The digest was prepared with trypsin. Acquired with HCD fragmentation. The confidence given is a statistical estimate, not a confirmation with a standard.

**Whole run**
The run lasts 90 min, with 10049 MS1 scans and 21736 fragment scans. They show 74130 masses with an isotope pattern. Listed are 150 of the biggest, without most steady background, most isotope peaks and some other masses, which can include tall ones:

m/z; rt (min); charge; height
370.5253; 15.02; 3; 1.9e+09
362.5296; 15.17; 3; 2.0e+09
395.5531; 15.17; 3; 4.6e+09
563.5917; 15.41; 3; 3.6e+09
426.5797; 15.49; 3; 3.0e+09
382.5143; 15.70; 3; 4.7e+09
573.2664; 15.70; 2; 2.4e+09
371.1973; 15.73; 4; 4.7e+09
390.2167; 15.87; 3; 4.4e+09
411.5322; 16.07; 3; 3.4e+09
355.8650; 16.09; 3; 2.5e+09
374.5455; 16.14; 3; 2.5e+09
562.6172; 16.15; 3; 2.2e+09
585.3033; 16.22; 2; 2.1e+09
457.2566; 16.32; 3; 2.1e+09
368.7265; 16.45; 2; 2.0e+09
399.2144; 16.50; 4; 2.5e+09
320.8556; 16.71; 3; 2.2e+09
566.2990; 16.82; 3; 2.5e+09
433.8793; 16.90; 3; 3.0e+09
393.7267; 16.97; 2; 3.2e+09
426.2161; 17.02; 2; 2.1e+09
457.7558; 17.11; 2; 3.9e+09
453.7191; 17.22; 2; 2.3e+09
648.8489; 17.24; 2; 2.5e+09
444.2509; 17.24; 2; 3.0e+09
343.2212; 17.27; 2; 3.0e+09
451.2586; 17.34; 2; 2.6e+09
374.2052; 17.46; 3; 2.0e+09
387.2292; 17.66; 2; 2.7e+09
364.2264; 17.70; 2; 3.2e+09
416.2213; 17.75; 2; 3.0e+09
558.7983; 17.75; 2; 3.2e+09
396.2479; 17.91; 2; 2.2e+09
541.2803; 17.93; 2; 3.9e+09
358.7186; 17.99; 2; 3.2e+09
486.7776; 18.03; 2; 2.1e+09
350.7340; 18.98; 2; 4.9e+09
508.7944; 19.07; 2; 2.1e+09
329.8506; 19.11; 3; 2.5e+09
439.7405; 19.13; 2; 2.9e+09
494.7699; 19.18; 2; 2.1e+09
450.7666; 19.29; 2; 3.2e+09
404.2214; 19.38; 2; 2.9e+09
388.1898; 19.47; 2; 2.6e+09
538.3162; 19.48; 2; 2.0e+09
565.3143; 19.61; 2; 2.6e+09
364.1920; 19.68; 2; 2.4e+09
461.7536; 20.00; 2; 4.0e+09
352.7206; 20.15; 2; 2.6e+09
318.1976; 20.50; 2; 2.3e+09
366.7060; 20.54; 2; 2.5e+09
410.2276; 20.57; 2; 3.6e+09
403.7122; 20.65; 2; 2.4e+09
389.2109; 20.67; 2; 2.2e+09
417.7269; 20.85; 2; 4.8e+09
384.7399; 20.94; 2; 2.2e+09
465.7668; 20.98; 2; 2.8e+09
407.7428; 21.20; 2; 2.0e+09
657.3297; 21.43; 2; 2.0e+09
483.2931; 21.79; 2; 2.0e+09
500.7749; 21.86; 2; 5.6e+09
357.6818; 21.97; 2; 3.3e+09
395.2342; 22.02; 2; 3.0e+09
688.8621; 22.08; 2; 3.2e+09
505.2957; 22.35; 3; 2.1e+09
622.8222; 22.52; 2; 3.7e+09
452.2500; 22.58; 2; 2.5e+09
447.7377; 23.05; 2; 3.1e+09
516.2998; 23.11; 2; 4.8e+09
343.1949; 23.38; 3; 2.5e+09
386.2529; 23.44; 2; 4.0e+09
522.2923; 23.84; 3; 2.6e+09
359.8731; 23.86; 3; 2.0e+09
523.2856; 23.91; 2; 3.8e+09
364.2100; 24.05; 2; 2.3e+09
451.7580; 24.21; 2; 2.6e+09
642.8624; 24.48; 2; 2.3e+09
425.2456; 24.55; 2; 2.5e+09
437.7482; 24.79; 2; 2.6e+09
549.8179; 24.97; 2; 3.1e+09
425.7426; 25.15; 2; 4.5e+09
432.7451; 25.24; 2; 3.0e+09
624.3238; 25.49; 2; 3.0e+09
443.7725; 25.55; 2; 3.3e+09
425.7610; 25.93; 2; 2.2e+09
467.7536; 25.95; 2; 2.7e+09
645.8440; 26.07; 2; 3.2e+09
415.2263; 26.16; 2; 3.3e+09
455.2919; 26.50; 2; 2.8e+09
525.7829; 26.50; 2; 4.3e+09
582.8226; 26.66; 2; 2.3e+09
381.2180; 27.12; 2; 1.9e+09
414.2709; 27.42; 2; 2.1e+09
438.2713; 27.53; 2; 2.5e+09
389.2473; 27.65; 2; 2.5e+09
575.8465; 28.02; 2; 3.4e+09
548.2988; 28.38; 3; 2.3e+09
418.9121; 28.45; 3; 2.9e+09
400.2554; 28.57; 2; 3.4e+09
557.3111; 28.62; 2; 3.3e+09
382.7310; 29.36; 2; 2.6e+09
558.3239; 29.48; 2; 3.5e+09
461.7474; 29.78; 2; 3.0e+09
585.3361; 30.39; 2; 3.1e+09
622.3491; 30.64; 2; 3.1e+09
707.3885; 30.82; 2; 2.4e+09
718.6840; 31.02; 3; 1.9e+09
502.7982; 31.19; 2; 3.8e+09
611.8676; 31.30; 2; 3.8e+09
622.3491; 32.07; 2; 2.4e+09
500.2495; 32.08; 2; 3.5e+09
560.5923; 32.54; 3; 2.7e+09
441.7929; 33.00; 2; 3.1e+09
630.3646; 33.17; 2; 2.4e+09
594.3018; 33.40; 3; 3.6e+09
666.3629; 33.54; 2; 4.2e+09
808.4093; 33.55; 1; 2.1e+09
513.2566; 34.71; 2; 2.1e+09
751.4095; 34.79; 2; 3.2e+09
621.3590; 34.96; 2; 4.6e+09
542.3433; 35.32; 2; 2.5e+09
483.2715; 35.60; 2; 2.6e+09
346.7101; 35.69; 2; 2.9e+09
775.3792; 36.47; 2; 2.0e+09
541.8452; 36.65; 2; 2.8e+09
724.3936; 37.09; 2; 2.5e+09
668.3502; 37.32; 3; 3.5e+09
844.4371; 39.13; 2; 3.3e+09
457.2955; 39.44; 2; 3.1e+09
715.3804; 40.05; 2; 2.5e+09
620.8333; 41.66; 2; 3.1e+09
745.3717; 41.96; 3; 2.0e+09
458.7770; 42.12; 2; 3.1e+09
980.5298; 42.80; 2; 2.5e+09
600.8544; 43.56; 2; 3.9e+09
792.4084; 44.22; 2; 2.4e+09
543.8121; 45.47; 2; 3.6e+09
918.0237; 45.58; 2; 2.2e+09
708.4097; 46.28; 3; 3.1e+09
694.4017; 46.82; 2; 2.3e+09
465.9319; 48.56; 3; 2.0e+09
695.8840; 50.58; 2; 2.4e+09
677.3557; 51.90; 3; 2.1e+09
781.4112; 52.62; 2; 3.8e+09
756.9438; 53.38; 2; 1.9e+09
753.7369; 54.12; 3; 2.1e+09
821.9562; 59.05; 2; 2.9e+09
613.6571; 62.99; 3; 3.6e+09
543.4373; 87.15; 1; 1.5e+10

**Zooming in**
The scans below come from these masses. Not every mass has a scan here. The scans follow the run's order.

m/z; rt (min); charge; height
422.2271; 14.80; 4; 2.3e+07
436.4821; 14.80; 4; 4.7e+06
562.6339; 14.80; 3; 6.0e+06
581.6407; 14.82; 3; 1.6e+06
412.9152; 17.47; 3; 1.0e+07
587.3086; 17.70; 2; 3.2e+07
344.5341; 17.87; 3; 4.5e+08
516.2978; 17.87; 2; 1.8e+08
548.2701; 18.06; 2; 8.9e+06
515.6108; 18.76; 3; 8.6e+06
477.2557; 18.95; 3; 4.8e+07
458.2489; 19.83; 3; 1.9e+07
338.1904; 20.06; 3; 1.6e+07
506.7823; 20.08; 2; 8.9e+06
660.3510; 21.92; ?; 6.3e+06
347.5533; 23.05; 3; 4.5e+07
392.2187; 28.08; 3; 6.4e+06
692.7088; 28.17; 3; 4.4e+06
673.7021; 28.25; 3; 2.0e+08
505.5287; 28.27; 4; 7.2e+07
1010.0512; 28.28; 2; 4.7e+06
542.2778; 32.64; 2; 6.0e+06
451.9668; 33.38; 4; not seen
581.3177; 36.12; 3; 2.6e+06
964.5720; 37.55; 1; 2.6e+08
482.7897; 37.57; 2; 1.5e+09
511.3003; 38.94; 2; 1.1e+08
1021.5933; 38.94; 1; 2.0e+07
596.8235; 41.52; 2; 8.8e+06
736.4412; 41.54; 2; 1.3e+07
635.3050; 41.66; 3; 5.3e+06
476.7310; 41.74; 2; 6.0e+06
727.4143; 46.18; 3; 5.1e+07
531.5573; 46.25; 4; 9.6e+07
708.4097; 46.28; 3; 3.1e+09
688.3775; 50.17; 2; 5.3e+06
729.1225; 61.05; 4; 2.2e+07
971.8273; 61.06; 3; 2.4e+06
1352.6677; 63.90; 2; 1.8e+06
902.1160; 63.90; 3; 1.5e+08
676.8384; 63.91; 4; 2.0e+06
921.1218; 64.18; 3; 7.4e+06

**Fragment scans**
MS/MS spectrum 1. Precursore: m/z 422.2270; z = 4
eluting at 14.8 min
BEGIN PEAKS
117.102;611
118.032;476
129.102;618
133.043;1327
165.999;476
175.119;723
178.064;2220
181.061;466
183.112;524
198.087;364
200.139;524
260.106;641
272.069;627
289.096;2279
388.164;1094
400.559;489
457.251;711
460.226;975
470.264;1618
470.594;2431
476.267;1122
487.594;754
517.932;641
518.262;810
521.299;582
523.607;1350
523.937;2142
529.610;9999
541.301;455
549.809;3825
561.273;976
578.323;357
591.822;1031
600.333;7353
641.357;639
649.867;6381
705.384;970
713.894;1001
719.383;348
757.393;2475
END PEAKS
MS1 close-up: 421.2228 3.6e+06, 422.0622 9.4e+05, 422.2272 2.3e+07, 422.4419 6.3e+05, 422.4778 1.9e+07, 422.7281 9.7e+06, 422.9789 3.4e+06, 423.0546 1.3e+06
Sequence: VC(cam)QVTGKRPVTGNNR
How sure: firm
Alternative assignments: none
Fragment assignments:
133.04,imm C(cam)
175.12,y1
260.11,b2
289.10,int C(cam)Q
388.16,b3
400.56,y11(3+)
457.25,y8(2+)
460.23,y4
476.27,y13(3+)
521.30,y9(2+)
529.61,y14(3+)
541.30,y10-NH3(2+)
549.81,y10(2+)
561.27,y5
591.82,y11-NH3(2+)
600.33,y11(2+)
641.36,y12-NH3(2+)
649.87,y12(2+)
705.38,y13-NH3(2+)
713.89,y13(2+)
757.39,y7

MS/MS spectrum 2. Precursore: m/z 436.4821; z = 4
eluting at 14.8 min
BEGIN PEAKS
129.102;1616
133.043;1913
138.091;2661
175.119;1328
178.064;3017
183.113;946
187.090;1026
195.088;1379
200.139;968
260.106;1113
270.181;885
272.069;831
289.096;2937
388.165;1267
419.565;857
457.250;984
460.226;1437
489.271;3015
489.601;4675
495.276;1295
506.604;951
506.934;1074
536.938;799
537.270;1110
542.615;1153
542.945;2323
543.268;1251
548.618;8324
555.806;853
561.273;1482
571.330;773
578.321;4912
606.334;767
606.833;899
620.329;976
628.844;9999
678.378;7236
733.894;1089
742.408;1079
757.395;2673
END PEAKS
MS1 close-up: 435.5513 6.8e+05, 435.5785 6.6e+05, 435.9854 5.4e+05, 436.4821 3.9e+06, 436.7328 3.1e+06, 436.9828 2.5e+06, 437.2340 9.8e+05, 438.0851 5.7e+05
Compared with scan 1, the neutral mass is about 57.02 Da heavier. Shared peaks include that scan's b2, b3, y1, y4, y5, y7 and y8(2+). Shifted by that mass, divided by the ion's charge: that scan's y10(2+) to 578.32, y11(2+) to 628.84, y11(3+) to 419.57, y12(2+) to 678.38, y13(2+) to 742.41.
Sequence: VC(cam)QVTGK(cam)RPVTGNNR
How sure: fair
Alternative assignments: none
Fragment assignments:
133.04,imm C(cam)
175.12,y1
260.11,b2
289.10,int C(cam)Q
388.17,b3
419.57,y11(3+)
457.25,y8(2+)
460.23,y4
495.28,y13(3+)
543.27,y5-H2O
548.62,y14(3+)
561.27,y5
578.32,y10(2+)
620.33,y11-NH3(2+)
628.84,y11(2+)
678.38,y12(2+)
733.89,y13-NH3(2+)
742.41,y13(2+)
757.40,y7

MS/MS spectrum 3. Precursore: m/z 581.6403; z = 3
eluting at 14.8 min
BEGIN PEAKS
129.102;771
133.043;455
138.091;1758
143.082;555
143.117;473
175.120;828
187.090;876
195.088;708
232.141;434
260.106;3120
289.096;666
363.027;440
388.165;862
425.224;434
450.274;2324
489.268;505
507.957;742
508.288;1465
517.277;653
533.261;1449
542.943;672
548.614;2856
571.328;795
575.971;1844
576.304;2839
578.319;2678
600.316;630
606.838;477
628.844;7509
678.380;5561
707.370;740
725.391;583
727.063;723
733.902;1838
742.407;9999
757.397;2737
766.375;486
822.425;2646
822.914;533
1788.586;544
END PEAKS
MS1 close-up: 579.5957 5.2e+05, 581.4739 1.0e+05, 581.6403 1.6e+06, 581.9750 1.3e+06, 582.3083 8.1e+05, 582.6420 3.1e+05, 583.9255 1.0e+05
Relative to scan 1, this peptide measures about 57.02 Da heavier. The peaks in common include scan 1's b2, b3, y1 and y7. Shifted by that mass, divided by the ion's charge: scan 1's y10(2+) to 578.32, y11(2+) to 628.84, y12(2+) to 678.38, y13(2+) to 742.41, y14(3+) to 548.61.
Sequence: VC(cam)QVTGK(cam)RPVTGNNR
How sure: fair
Alternative assignments: none
Fragment assignments:
133.04,imm C(cam)
175.12,y1
260.11,b2
289.10,int C(cam)Q
388.17,b3
548.61,y14(3+)
575.97,parent-NH3(3+)
576.30,parent-NH3(3+) 13C
578.32,y10(2+)
628.84,y11(2+)
678.38,y12(2+)
733.90,y13-NH3(2+)
742.41,y13(2+)
757.40,y7
822.43,y14(2+)

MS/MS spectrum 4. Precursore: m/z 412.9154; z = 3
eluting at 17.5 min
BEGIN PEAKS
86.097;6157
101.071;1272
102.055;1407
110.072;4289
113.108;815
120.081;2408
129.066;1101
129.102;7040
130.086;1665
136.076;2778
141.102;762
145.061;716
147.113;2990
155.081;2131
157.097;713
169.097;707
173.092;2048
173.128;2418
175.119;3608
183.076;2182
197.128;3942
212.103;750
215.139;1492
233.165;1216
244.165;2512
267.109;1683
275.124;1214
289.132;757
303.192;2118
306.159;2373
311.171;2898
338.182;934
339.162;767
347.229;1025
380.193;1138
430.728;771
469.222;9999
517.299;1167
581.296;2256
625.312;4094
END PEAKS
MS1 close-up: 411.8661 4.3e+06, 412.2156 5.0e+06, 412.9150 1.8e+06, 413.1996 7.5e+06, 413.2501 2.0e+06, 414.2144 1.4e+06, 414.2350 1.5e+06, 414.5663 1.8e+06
Sequence: unknown

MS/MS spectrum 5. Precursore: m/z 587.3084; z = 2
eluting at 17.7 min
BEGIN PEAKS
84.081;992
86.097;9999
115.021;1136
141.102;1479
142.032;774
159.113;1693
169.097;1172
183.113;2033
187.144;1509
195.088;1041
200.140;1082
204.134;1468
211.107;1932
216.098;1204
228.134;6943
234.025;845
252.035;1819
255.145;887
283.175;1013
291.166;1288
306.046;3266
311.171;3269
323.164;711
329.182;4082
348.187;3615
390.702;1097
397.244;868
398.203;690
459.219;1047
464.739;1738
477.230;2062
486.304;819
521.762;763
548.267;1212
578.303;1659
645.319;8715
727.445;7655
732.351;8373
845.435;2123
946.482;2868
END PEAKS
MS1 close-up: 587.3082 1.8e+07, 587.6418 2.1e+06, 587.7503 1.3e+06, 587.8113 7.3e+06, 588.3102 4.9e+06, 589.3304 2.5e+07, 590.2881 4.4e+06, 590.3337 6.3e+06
Sequence: unassigned

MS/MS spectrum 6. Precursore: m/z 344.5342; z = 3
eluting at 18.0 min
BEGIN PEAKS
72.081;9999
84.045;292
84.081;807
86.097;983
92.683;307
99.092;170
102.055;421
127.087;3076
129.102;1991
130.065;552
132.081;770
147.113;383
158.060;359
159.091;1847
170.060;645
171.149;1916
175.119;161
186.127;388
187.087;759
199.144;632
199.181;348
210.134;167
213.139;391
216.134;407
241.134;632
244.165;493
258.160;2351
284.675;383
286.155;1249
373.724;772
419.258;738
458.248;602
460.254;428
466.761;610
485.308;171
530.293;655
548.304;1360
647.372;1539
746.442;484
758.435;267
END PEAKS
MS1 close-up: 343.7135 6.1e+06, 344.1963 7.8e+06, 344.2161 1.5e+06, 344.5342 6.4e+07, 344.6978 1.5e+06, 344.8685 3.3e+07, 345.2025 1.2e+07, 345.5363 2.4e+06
Sequence: VWVVEGSKK
How sure: firm
Alternative assignments: none
Fragment assignments:
72.08,imm V
84.05,imm E-H2O
84.08,imm K-NH3
102.06,imm E
129.10,y1-H2O
147.11,y1
159.09,imm W
171.15,int VV-CO
199.14,int VV
210.13,y4(2+)
216.13,int SK
258.16,a2
286.16,b2
373.72,y7(2+)
419.26,y4
458.25,y8-NH3(2+)
466.76,y8(2+)
530.29,y5-H2O
548.30,y5
647.37,y6
746.44,y7

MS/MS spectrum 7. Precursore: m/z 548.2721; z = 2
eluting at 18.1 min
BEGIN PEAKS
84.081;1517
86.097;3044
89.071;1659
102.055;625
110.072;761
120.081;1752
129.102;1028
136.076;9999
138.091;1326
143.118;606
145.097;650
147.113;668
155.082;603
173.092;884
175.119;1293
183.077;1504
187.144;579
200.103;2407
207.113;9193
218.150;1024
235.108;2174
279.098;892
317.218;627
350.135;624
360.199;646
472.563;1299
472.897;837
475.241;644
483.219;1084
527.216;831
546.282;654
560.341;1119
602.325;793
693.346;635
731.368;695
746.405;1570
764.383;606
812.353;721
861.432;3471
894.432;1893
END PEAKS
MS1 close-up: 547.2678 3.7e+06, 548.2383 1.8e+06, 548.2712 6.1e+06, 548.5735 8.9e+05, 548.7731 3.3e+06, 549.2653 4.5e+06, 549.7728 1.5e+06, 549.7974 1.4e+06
Sequence: AYDN(deam)ATAAVAK
How sure: good
Alternative assignments: none
Fragment assignments:
84.08,imm K-NH3
129.10,y1-H2O
136.08,imm Y
145.10,int AT-CO
147.11,y1
155.08,int AT-H2O
173.09,int AT
207.11,a2
218.15,y2
235.11,b2
279.10,int YD
317.22,y3
350.14,b3
560.34,y6
746.41,y8
861.43,y9

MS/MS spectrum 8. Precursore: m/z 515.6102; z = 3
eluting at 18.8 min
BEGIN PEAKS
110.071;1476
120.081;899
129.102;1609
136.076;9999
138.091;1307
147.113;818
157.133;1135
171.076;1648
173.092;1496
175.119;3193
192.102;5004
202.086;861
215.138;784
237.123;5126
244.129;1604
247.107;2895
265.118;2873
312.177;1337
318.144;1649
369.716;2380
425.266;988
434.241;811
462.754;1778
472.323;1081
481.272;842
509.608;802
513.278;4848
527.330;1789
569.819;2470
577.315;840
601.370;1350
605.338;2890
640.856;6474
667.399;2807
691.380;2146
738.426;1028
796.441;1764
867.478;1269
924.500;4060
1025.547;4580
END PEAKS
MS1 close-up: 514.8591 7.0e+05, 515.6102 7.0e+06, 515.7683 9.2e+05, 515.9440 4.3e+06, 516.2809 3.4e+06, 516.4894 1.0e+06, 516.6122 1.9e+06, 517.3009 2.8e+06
Sequence: YTAAITGAEGK(cam)IHR
How sure: fair
Alternative assignments: none
Fragment assignments:
110.07,imm H
136.08,imm Y
173.09,int TA
175.12,y1
215.14,int IT
237.12,a2
244.13,int TAA
247.11,b2-H2O
265.12,b2
312.18,y2
318.14,b3-H2O
425.27,y3
434.24,y7(2+)
462.75,y8(2+)
509.61,parent-H2O(3+)
513.28,y9(2+)
569.82,y10(2+)
605.34,y11(2+)
640.86,y12(2+)
667.40,y5
691.38,y13(2+)
796.44,y6
867.48,y7
924.50,y8
1025.55,y9

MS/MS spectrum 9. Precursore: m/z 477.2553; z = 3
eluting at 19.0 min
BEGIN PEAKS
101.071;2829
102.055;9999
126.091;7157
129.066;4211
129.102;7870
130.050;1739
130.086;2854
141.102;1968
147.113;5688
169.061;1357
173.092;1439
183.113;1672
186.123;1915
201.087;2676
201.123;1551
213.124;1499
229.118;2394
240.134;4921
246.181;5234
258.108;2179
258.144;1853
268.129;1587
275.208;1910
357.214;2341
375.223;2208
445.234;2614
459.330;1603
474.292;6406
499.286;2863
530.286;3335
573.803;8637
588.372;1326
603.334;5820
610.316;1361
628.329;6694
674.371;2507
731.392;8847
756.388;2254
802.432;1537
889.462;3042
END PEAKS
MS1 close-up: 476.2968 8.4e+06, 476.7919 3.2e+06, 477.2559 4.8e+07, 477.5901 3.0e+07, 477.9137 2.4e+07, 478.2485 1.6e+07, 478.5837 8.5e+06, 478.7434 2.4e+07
Sequence: (cam)-KALEEAGAEVEVK
How sure: fair
Alternative assignments: K(cam)ALEEAGAEVEVK, speculative
Fragment assignments (first sequence):
101.07,int AG-CO
102.06,imm E
129.07,int AG
129.10,y1-H2O
130.09,y1-NH3
147.11,y1
173.09,int EA-CO
186.12,b1
201.09,int EA
201.12,int EV-CO
229.12,int EV
240.13,b2-NH3
246.18,y2
258.11,int EAG
357.21,y3-H2O
375.22,y3
474.29,y4
499.29,b4
603.33,y5
610.32,b5-H2O
628.33,b5
674.37,y6
731.39,y7
756.39,b7
802.43,y8

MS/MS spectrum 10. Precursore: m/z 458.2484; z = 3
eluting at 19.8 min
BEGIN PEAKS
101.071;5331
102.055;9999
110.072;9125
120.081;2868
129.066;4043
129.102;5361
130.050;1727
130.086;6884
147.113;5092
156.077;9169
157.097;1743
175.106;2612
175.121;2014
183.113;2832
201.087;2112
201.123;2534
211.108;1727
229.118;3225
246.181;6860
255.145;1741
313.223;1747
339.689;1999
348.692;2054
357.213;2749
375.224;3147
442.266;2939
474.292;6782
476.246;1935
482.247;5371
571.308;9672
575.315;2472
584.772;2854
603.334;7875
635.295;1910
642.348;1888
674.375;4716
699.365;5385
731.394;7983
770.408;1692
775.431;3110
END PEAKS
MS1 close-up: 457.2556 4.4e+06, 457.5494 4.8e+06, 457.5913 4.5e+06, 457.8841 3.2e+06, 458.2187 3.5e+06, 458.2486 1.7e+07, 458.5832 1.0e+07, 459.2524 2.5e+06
Sequence: KALEEAGAEVEVK
How sure: firm
Alternative assignments: none
Fragment assignments:
101.07,int AG-CO
102.06,imm E
129.07,int AG
129.10,y1-H2O
130.09,y1-NH3
147.11,y1
183.11,b2-NH3
201.09,int EA
201.12,int EV-CO
211.11,int EV-H2O
229.12,int EV
246.18,y2
313.22,b3
357.21,y3-H2O
375.22,y3
442.27,b4
474.29,y4
571.31,b5
603.33,y5
642.35,b6
674.38,y6
699.37,b7
731.39,y7
770.41,b8

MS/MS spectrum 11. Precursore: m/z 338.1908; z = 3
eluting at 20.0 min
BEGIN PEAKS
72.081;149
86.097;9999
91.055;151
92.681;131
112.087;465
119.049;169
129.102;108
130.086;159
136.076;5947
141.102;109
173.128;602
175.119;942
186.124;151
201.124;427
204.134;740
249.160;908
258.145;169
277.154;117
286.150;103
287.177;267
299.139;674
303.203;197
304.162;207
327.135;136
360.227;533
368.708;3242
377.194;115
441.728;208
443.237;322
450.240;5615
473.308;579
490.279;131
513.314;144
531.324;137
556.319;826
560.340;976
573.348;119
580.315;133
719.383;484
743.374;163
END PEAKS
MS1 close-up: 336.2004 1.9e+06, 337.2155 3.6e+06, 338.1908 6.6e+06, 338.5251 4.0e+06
Sequence: LYYLRER
How sure: firm
Alternative assignments: none
Fragment assignments:
86.10,imm L/I
112.09,imm R-NH3
136.08,imm Y
175.12,y1
249.16,a2
277.15,b2
286.15,y2-H2O
287.18,y4(2+)
299.14,int YY-CO
304.16,y2
327.14,int YY
368.71,y5(2+)
441.73,y6-NH3(2+)
443.24,y3-NH3
450.24,y6(2+)
556.32,y4-NH3
573.35,y4
719.38,y5-NH3

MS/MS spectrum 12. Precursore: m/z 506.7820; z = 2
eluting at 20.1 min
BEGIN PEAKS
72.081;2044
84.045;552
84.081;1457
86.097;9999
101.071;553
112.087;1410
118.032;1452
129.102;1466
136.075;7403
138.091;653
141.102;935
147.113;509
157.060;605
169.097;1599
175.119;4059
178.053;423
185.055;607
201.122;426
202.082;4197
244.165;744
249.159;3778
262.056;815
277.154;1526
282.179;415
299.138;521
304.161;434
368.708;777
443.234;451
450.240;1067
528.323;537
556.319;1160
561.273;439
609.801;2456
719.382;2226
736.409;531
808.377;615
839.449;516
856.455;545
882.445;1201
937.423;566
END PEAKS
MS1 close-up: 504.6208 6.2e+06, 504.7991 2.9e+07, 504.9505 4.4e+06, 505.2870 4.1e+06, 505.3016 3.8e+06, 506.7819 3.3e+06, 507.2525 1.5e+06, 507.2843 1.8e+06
The same neutral mass as scan 11, at another charge and at about the same time. Recurring here: scan 11's b2, y1, y2, y5(2+) and y6(2+).
Sequence: LYYLRER
How sure: good
Alternative assignments: none
Fragment assignments:
84.05,imm E-H2O
86.10,imm L/I
112.09,imm R-NH3
136.08,imm Y
175.12,y1
249.16,a2
277.15,b2
304.16,y2
368.71,y5(2+)
443.23,y3-NH3
450.24,y6(2+)
556.32,y4-NH3
719.38,y5-NH3
736.41,y5
882.45,y6-NH3

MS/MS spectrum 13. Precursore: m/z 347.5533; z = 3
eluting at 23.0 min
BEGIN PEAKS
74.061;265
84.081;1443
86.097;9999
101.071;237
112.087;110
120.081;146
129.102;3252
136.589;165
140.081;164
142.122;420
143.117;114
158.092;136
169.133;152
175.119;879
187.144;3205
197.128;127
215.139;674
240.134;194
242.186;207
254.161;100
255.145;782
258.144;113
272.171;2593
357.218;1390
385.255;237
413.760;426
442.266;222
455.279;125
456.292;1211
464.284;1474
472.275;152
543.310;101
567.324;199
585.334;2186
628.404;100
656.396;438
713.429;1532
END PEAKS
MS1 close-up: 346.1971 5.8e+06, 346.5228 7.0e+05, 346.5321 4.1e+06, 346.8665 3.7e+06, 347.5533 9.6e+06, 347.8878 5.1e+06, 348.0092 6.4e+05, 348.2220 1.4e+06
Sequence: ITIKEAIPR
How sure: firm
Alternative assignments: none
Fragment assignments:
74.06,imm T
84.08,imm K-NH3
86.10,imm L/I
112.09,imm R-NH3
136.59,y2(2+)
158.09,y1-NH3
175.12,y1
187.14,a2
197.13,b2-H2O
215.14,b2
240.13,int KE-H2O
242.19,int IK
254.16,y2-H2O
255.15,y2-NH3
258.14,int KE
272.17,y2
357.22,y6(2+)
385.26,y3
413.76,y7(2+)
442.27,int IKEA
455.28,y8-H2O(2+)
456.29,y4
464.28,y8(2+)
472.28,int TIKE
567.32,y5-H2O
585.33,y5
628.40,a6
656.40,b6
713.43,y6

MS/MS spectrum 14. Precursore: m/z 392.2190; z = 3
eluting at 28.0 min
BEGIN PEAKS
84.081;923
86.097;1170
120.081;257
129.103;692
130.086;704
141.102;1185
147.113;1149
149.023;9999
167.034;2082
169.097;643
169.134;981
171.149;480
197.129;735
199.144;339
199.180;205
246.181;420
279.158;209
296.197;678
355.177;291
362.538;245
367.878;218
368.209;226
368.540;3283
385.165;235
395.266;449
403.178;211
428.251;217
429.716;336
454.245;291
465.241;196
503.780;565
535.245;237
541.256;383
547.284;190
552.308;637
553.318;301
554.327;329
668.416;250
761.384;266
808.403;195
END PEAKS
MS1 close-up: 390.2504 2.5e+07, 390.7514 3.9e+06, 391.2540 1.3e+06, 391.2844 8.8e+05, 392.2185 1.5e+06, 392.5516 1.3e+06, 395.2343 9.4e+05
Sequence: APVVVPAGVDVK, carrying an aluminium ion in place of three protons (+23.958 Da) at an undetermined site
How sure: good
Alternative assignments: none
Fragment assignments:
84.08,imm K-NH3
129.10,y1-H2O
130.09,y1-NH3
141.10,a2
147.11,y1
169.10,b2
246.18,y2
296.20,int PVV
355.18,y7(2+)
368.54,y11(3+)
385.17,y3
395.27,int PVVV
454.25,y9(2+)
503.78,y10(2+)
541.26,y5
552.31,y11(2+)

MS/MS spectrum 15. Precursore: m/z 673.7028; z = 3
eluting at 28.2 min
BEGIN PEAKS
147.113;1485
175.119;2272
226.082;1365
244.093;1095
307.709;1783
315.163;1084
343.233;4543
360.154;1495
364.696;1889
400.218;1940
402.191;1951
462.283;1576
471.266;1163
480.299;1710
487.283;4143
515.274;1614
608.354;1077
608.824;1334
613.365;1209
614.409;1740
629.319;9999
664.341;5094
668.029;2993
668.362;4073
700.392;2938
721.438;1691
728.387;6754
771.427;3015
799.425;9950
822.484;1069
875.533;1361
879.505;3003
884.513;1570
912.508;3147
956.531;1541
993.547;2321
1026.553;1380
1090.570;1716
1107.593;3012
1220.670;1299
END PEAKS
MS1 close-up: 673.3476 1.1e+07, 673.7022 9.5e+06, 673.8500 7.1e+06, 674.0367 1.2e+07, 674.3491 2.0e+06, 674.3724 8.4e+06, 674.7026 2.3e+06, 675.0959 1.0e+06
Sequence: RNMINVALNNGTLQHPVK
How sure: firm
Alternative assignments: none
Fragment assignments:
147.11,y1
315.16,b5(2+)
343.23,y3
364.70,b6(2+)
400.22,b7(2+)
402.19,b3
462.28,y4-H2O
487.28,a4
515.27,b4
608.35,y5
629.32,b5
668.03,parent-NH3(3+)
668.36,parent-NH3(3+) 13C
700.39,a6
721.44,y6
728.39,b6
771.43,a7
799.43,b7
822.48,y7
879.51,y8
884.51,a8
912.51,b8
993.55,y9
1026.55,b9
1090.57,y10-NH3
1107.59,y10
1220.67,y11

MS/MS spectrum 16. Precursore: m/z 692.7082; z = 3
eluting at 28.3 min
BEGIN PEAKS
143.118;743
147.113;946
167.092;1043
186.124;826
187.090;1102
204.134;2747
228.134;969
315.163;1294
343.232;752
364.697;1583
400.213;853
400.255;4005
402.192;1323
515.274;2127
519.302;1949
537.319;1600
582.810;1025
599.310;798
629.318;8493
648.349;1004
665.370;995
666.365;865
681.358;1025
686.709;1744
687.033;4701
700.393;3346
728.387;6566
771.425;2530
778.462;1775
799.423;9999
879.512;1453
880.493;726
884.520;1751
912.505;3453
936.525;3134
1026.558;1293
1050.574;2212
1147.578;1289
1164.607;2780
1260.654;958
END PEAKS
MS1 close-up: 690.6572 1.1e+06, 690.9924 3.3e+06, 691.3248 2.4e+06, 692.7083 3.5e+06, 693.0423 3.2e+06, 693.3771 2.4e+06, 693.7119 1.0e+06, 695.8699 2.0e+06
Compared with scan 15, the neutral mass is about 57.02 Da heavier. Recurring here: that scan's b5, b5(2+), b6, b6(2+), b7, b7(2+), b8 and b9. Moved by the same mass: scan 15's y1 to 204.13, y3 to 400.26, y5 to 665.37, y6 to 778.46, y7 to 879.51.
Sequence: RNMINVALNNGTLQHPVK(cam)
How sure: fair
Alternative assignments: RNMINVALNNGTLQH(cam)PVK, speculative
Fragment assignments (first sequence):
186.12,y1-H2O
204.13,y1
228.13,int IN
315.16,b5(2+)
364.70,b6(2+)
400.21,b7(2+)
400.26,y3
402.19,b3
515.27,b4
519.30,y4-H2O
537.32,y4
582.81,y10(2+)
599.31,b11(2+)
629.32,b5
648.35,y5-NH3
665.37,y5
666.37,y12-NH3(2+)
686.71,parent-H2O(3+)
687.03,parent-NH3(3+)
700.39,a6
728.39,b6
771.43,a7
778.46,y6
799.42,b7
879.51,y7
912.51,b8
936.53,y8
1026.56,b9
1050.57,y9
1147.58,y10-NH3
1164.61,y10
1260.65,y11-NH3

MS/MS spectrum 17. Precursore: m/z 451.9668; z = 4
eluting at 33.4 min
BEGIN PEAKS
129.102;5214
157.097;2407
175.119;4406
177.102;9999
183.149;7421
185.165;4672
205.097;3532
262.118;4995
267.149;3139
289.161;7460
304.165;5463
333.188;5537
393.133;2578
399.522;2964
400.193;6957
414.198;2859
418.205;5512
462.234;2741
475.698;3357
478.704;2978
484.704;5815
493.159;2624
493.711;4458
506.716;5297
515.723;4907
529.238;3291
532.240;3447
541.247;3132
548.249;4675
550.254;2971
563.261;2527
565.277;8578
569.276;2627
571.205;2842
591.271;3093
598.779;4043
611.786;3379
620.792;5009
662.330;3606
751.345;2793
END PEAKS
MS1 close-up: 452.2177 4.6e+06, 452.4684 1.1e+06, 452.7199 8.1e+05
Sequence: VGFFNPIASEKEEGTR + an aluminium ion in place of three protons (+23.958 Da) (site open)
How sure: good
Alternative assignments: none
Fragment assignments:
129.10,a2
157.10,b2
175.12,y1
177.10,int GF-CO
205.10,int GF
262.12,int FN
304.17,b3
333.19,y3
414.20,y11(3+)
462.23,y4
506.72,y9-H2O(2+)
515.72,y9(2+)
548.25,b5-NH3
550.25,y14(3+)
563.26,y10-H2O(2+)
565.28,b5
591.27,y5
611.79,y11-H2O(2+)
620.79,y11(2+)
662.33,b6
751.35,y13(2+)

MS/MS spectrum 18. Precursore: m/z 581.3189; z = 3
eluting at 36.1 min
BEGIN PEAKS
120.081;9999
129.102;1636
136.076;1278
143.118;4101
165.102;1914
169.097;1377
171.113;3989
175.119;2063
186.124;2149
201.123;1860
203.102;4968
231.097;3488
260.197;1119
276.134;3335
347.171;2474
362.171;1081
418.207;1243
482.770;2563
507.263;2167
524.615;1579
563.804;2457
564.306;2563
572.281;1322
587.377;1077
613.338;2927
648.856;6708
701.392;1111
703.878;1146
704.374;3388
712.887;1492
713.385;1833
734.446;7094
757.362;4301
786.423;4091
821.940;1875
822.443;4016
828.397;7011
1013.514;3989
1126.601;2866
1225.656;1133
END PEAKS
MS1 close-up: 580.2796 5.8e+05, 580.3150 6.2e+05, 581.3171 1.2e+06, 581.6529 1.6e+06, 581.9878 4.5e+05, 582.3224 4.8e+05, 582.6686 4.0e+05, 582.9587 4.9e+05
Sequence: VAFQAVIK(cam)AGQYAYR
How sure: good
Alternative assignments: none
Fragment assignments:
120.08,imm F
136.08,imm Y
143.12,a2
171.11,b2
175.12,y1
276.13,int FQ
347.17,int AFQ
418.21,int AFQA
507.26,y8(2+)
524.62,y13(3+)
563.80,y9(2+)
564.31,y9(2+) 13C
572.28,y4
613.34,y10(2+)
648.86,y11(2+)
704.37,y12-NH3(2+)
712.89,y12(2+)
713.39,y12(2+) 13C
757.36,y6
786.42,y13(2+)
821.94,y14(2+)
828.40,y7
1013.51,y8
1126.60,y9
1225.66,y10

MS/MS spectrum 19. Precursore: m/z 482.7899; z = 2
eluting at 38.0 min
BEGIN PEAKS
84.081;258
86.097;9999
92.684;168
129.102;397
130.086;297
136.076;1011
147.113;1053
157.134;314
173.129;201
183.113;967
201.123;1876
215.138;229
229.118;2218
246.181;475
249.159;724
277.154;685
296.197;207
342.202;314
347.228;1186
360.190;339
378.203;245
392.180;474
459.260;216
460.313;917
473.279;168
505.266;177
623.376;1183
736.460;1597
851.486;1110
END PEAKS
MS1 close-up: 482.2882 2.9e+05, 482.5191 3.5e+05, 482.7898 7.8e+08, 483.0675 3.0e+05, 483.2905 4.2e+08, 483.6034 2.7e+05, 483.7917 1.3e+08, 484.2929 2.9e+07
Sequence: LDLYITVK
How sure: firm
Alternative assignments: none
Fragment assignments:
84.08,imm K-NH3
86.10,imm L/I
129.10,y1-H2O
130.09,y1-NH3
136.08,imm Y
147.11,y1
201.12,a2
215.14,int IT
229.12,b2
246.18,y2
249.16,int LY-CO
277.15,int LY
342.20,b3
347.23,y3
360.19,int YIT-H2O
378.20,int YIT
392.18,int DLY
460.31,y4
505.27,b4
623.38,y5
736.46,y6
851.49,y7

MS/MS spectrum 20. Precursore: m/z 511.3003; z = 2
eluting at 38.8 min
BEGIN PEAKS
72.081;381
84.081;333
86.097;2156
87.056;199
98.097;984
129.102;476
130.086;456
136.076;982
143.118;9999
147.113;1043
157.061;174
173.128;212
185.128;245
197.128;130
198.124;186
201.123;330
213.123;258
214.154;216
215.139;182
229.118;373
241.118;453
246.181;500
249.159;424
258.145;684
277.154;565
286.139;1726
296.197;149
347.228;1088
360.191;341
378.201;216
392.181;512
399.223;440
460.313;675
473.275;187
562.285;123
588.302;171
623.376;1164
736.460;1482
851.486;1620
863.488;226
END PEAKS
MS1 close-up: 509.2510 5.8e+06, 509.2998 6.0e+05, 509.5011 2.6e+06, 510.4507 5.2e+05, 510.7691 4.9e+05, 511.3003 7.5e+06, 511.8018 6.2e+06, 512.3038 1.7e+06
Relative to scan 19, the neutral mass is about 57.02 Da heavier. Recurring here: that scan's y1, y2, y3, y4, y5, y6 and y7. Shifted by that mass: that scan's b2 to 286.14, b3 to 399.22, b4 to 562.29.
Sequence: (cam)-LDLYITVK
How sure: good
Alternative assignments: none
Fragment assignments:
72.08,imm V
84.08,imm K-NH3
86.10,imm L/I
129.10,y1-H2O
130.09,y1-NH3
136.08,imm Y
143.12,a1
147.11,y1
173.13,int TV-CO
197.13,int IT-H2O
201.12,int TV
215.14,int IT
229.12,int DL
246.18,y2
249.16,int LY-CO
258.15,a2
277.15,int LY
286.14,b2
347.23,y3
360.19,int YIT-H2O
378.20,int YIT
392.18,int DLY
399.22,b3
460.31,y4
562.29,b4
623.38,y5
736.46,y6
851.49,y7

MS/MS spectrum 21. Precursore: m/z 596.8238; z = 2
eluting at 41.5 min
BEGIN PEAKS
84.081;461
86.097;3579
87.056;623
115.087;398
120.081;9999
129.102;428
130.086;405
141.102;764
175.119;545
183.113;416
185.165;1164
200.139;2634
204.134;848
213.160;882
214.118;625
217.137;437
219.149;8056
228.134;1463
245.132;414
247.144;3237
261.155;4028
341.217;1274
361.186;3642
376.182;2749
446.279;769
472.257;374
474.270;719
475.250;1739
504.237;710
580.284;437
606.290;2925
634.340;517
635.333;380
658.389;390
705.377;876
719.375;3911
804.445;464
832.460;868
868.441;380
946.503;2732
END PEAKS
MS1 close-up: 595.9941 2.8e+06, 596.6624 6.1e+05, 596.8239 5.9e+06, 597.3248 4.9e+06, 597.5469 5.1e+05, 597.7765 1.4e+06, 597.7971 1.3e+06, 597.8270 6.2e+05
Sequence: FVNILMVD(cam)GK
How sure: tentative
Alternative assignments: FVNILMVDGK(cam), speculative
Fragment assignments (first sequence):
84.08,imm K-NH3
86.10,imm L/I
87.06,imm N
120.08,imm F
129.10,y1-H2O
130.09,y1-NH3
200.14,int NI-CO
204.13,y2
214.12,int VN
217.14,int LM-CO
219.15,a2
228.13,int NI
245.13,int LM
247.14,b2
341.22,int NIL
361.19,b3
376.18,y3
446.28,a4
472.26,int NILM
474.27,b4
475.25,y4
606.29,y5
719.38,y6
832.46,y7
946.50,y8

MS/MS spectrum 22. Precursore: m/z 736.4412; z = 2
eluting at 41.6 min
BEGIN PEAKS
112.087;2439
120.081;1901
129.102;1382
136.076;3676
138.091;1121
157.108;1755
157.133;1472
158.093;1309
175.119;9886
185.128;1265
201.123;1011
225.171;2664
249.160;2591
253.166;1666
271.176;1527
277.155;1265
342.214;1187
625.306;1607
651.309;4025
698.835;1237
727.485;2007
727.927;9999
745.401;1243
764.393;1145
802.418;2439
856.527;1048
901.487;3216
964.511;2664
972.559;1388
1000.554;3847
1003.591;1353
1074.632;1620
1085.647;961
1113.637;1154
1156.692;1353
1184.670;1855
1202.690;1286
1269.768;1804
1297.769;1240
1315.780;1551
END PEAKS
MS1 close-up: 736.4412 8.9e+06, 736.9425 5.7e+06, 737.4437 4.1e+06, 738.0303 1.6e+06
Sequence: RLQAFEGVVIAIR
How sure: firm
Alternative assignments: none
Fragment assignments:
112.09,imm R-NH3
120.08,imm F
157.11,y1-H2O
157.13,int IA-CO
158.09,y1-NH3
175.12,y1
185.13,int IA
253.17,b2-NH3
271.18,y2-NH3
342.21,y3-NH3
727.49,y7
727.93,parent-NH3(2+)
745.40,b6
802.42,b7
856.53,y8
901.49,b8
972.56,a9
1000.55,b9
1003.59,y9
1074.63,y10
1085.65,a10
1113.64,b10
1184.67,b11
1202.69,y11
1269.77,a12
1297.77,b12
1315.78,y12

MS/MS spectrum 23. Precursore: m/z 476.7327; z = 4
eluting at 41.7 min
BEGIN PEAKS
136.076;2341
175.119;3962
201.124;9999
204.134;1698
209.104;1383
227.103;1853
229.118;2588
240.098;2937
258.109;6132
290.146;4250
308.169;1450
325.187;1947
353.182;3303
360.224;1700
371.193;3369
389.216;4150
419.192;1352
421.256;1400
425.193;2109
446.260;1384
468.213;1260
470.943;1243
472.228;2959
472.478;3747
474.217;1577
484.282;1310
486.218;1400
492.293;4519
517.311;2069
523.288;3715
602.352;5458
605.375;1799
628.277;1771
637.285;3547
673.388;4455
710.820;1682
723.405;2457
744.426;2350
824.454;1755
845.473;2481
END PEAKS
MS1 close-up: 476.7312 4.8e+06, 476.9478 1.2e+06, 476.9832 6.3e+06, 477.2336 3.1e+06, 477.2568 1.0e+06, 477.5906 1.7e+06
Sequence: EQIIFPEIDYDKVDR plus an aluminium ion in place of three protons (+23.958 Da), site not determined
How sure: good
Alternative assignments: none
Fragment assignments:
136.08,imm Y
175.12,y1
227.10,int PE
240.10,b2-H2O
258.11,b2
290.15,y2
353.18,b3-H2O
371.19,b3
389.22,y3
425.19,y10(3+)
472.23,parent-H2O(4+)
472.48,parent-NH3(4+)
474.22,y11(3+)
484.28,b4
517.31,y4
628.28,y10-H2O(2+)
637.29,y10(2+)
710.82,y11(2+)

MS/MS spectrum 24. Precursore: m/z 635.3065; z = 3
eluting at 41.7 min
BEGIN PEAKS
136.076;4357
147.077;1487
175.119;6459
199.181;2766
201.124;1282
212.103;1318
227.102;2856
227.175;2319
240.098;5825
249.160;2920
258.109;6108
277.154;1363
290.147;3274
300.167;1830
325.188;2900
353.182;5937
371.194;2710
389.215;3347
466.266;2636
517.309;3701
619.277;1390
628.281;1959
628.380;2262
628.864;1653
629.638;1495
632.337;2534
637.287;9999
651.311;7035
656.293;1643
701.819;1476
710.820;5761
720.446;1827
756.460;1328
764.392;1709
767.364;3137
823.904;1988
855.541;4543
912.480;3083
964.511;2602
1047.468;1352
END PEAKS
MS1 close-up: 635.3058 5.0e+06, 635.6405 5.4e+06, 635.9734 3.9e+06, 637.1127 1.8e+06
Same neutral mass as scan 23, at another charge and at about the same time. A modification may sit on another residue here, which would move the fragments between the two sites. Recurring here: scan 23's b2, b3, y1, y2, y3, y4, y10(2+) and y11(2+).
Sequence: EQIIFPEIDYDKVDR and an aluminium ion in place of three protons (+23.958 Da), position not fixed by the fragments
How sure: good
Alternative assignments: none
Fragment assignments:
136.08,imm Y
175.12,y1
199.18,int II-CO
227.18,int II
240.10,b2-H2O
258.11,b2
290.15,y2
353.18,b3-H2O
371.19,b3
389.22,y3
466.27,b4-H2O
517.31,y4
628.28,y10-H2O(2+)
632.34,y5
637.29,y10(2+)
701.82,y11-H2O(2+)
710.82,y11(2+)
767.36,y12(2+)
823.90,y13(2+)

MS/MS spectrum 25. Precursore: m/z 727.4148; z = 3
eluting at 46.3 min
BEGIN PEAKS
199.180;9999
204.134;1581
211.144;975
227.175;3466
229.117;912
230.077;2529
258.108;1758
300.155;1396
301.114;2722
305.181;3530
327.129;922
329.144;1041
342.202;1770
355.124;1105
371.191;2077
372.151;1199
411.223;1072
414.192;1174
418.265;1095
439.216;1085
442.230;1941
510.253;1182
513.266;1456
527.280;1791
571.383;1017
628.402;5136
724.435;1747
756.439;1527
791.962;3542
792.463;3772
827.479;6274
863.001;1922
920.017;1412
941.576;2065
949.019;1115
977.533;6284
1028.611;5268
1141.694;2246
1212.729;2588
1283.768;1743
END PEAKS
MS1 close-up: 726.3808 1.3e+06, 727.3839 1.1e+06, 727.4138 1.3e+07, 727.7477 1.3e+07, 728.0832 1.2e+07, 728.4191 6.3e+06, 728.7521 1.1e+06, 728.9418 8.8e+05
Sequence: unknown

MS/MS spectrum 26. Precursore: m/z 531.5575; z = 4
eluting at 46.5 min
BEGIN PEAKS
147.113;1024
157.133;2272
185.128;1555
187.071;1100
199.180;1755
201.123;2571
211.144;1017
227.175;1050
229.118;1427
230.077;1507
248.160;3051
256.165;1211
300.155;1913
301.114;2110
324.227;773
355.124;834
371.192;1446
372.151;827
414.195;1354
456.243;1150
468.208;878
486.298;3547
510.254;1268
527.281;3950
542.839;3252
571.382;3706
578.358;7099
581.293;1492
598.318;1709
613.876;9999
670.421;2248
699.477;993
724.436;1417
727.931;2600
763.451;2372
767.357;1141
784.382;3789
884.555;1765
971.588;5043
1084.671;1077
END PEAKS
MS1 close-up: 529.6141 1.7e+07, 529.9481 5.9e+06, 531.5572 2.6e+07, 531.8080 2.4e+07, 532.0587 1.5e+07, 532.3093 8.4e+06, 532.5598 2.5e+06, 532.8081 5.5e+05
Sequence: LLDNAAADLAAISGQKPLITK
How sure: firm
Alternative assignments: none
Fragment assignments:
147.11,y1
157.13,int LA-CO
185.13,int LA
187.07,int AD
199.18,a2
201.12,int IS
211.14,int PL
227.18,b2
229.12,int LD
230.08,int DN
248.16,y2
256.17,int LAA
300.16,int ADL
301.11,int DNA
324.23,int PLI
371.19,int AADL
372.15,int DNAA
414.20,int LDNA
456.24,b4
486.30,y9(2+)
510.25,b5-NH3
527.28,b5
542.84,y10(2+)
571.38,y5
578.36,y11(2+)
581.29,b6-NH3
598.32,b6
613.88,y12(2+)
670.42,y13(2+)
699.48,y6
727.93,y14(2+)
763.45,y15(2+)
767.36,b8-NH3
784.38,b8
884.56,y8
971.59,y9
1084.67,y10

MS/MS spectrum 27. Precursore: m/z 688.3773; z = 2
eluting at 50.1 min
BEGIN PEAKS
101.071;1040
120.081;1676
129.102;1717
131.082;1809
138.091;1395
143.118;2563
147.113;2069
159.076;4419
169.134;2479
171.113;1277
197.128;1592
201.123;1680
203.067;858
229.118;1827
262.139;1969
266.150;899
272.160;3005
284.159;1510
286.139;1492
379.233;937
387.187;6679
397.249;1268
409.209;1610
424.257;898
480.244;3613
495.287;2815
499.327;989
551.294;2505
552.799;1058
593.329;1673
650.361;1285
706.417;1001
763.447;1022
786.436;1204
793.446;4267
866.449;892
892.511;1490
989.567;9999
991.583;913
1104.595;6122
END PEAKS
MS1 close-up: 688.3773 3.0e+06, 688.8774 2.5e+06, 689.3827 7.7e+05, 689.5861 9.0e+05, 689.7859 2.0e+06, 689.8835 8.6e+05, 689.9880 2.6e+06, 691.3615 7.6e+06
Sequence: TGIDPVSLIAFDK
How sure: firm
Alternative assignments: none
Fragment assignments:
120.08,imm F
129.10,y1-H2O
131.08,a2
143.12,int GI-CO
147.11,y1
159.08,b2
169.13,int PV-CO
171.11,int GI
197.13,int PV
201.12,int SL
229.12,int ID
262.14,y2
266.15,int PVS-H2O
272.16,b3
284.16,int PVS
286.14,int GID
387.19,b4
409.21,y3
480.24,y4
495.29,y9(2+)
552.80,y10(2+)
593.33,y5
706.42,y6
793.45,y7
892.51,y8
989.57,y9
1104.60,y10

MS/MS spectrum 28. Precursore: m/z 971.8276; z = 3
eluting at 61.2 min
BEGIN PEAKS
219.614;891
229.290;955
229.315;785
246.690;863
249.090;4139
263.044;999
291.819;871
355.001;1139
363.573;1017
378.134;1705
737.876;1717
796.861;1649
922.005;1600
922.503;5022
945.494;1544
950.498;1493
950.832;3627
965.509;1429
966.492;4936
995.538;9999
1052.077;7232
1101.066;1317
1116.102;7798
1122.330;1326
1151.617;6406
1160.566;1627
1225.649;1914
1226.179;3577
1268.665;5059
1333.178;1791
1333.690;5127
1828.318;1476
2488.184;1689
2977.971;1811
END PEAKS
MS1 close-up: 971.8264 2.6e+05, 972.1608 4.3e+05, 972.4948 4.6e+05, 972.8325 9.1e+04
Sequence: M(ox)TESFAQLFEESLKEIETRPGSIVR
How sure: good
Alternative assignments: none
Fragment assignments:
249.09,b2
378.13,b3
922.01,y16(2+)
950.50,parent-CH4SO(3+)
950.83,parent-CH4SO(3+) 13C
995.54,y17(2+)
1052.08,y18(2+)
1116.10,y19(2+)
1151.62,y20(2+)
1268.67,y22(2+)
1333.18,y23(2+)
1333.69,y23(2+) 13C

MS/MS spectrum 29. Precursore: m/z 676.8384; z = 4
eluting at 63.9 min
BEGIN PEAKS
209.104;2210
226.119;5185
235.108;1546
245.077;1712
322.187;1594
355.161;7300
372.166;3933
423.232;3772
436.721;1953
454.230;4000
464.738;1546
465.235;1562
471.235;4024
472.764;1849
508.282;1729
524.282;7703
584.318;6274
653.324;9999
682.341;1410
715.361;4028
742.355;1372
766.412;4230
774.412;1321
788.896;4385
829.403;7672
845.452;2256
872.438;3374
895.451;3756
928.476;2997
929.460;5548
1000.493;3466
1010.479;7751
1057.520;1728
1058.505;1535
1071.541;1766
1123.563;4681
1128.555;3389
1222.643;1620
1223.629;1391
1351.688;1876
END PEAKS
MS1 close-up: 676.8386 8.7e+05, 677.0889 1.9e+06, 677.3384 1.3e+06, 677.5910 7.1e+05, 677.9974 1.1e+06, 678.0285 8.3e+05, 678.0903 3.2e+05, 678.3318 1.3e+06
Sequence: AHYVLMNVEAPQEVIDELETTFR
How sure: firm
Alternative assignments: none
Fragment assignments:
209.10,b2
226.12,int PQ
245.08,int DE
322.19,y2
355.16,int PQE
372.17,b3
423.23,y3
454.23,int PQEV
464.74,b8(2+)
471.24,b4
524.28,y4
584.32,b5
653.32,y5
682.34,int PQEVID
715.36,b6
766.41,y6
788.90,y13(2+)
829.40,b7
895.45,y7
928.48,b8
929.46,y16-H2O(2+)
1010.48,y8
1057.52,b9
1123.56,y9
1128.56,b10
1222.64,y10

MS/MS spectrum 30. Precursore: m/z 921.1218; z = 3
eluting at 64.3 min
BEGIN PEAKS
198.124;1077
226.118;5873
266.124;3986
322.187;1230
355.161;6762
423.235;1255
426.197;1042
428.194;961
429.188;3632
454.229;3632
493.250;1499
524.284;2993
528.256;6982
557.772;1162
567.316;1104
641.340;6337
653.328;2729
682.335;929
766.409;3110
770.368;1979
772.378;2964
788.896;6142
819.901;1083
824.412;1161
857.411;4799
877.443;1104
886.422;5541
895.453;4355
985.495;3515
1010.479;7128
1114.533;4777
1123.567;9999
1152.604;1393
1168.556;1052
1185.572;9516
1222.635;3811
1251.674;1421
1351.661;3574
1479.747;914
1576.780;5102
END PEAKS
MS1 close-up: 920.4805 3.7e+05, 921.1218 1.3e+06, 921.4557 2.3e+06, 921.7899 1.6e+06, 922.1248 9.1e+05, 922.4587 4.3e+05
Compared with scan 29, this peptide measures about 57.02 Da heavier. Recurring here: that scan's y4, y5, y6, y7, y8, y9, y10 and y13(2+). Shifted by that mass: scan 29's b2 to 266.12, b3 to 429.19, b4 to 528.26, b5 to 641.34, b6 to 772.38.
Sequence: (cam)-AHYVLMNVEAPQEVIDELETTFR
How sure: tentative
Alternative assignments: AH(cam)YVLMNVEAPQEVIDELETTFR, speculative
Fragment assignments (first sequence):
198.12,int PQ-CO
226.12,int PQ
266.12,b2
322.19,y2
355.16,int PQE
423.24,y3
426.20,int EAPQ
429.19,b3
454.23,int PQEV
493.25,b8(2+)
524.28,y4
528.26,b4
557.77,b9(2+)
567.32,int PQEVI
641.34,b5
653.33,y5
766.41,y6
770.37,b13(2+)
772.38,b6
788.90,y13(2+)
819.90,b14(2+)
824.41,y14(2+)
877.44,y7-H2O
886.42,b7
895.45,y7
985.50,b8
1010.48,y8
1114.53,b9
1123.57,y9
1168.56,b10-NH3
1185.57,b10
1222.64,y10
1351.66,y11
1479.75,y12
1576.78,y13

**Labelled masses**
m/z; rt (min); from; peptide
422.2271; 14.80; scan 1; VC(cam)QVTGKRPVTGNNR
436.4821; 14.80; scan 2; VC(cam)QVTGK(cam)RPVTGNNR (uncertain)
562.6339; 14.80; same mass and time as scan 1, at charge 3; VC(cam)QVTGKRPVTGNNR
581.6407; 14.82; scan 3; VC(cam)QVTGK(cam)RPVTGNNR (uncertain)
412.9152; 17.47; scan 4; unknown
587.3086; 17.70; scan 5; unknown
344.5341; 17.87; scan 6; VWVVEGSKK
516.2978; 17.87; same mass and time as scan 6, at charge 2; VWVVEGSKK
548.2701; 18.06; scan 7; AYDN(deam)ATAAVAK
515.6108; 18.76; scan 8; YTAAITGAEGK(cam)IHR (uncertain)
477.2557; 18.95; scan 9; (cam)-KALEEAGAEVEVK (site uncertain)
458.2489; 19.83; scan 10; KALEEAGAEVEVK
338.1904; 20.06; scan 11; LYYLRER
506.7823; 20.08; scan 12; LYYLRER
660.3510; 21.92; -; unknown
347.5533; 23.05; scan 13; ITIKEAIPR
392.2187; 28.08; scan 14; APVVVPAGVDVK plus an aluminium ion in place of three protons (+23.958 Da), site not determined
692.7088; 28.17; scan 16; RNMINVALNNGTLQHPVK(cam) (uncertain)
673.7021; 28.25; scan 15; RNMINVALNNGTLQHPVK
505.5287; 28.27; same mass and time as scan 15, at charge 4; RNMINVALNNGTLQHPVK
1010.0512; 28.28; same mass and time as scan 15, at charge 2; RNMINVALNNGTLQHPVK
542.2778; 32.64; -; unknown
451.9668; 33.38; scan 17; VGFFNPIASEKEEGTR and an aluminium ion in place of three protons (+23.958 Da), position not fixed by the fragments
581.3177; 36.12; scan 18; VAFQAVIK(cam)AGQYAYR
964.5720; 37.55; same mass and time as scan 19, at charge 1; LDLYITVK
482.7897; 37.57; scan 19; LDLYITVK
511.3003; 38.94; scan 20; (cam)-LDLYITVK
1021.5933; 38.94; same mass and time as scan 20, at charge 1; (cam)-LDLYITVK
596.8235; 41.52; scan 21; FVNILMVD(cam)GK (uncertain)
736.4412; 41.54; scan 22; RLQAFEGVVIAIR
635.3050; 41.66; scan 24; EQIIFPEIDYDKVDR plus an aluminium ion in place of three protons (+23.958 Da), site not determined
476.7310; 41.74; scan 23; EQIIFPEIDYDKVDR with an aluminium ion in place of three protons (+23.958 Da) (unlocalised)
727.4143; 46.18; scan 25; unknown
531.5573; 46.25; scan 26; LLDNAAADLAAISGQKPLITK
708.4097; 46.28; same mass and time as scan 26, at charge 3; LLDNAAADLAAISGQKPLITK
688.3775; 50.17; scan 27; TGIDPVSLIAFDK
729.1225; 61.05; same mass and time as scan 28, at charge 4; M(ox)TESFAQLFEESLKEIETRPGSIVR
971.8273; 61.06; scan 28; M(ox)TESFAQLFEESLKEIETRPGSIVR
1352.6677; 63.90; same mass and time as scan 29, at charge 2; AHYVLMNVEAPQEVIDELETTFR
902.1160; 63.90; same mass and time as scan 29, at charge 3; AHYVLMNVEAPQEVIDELETTFR
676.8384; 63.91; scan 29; AHYVLMNVEAPQEVIDELETTFR
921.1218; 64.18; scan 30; (cam)-AHYVLMNVEAPQEVIDELETTFR (uncertain)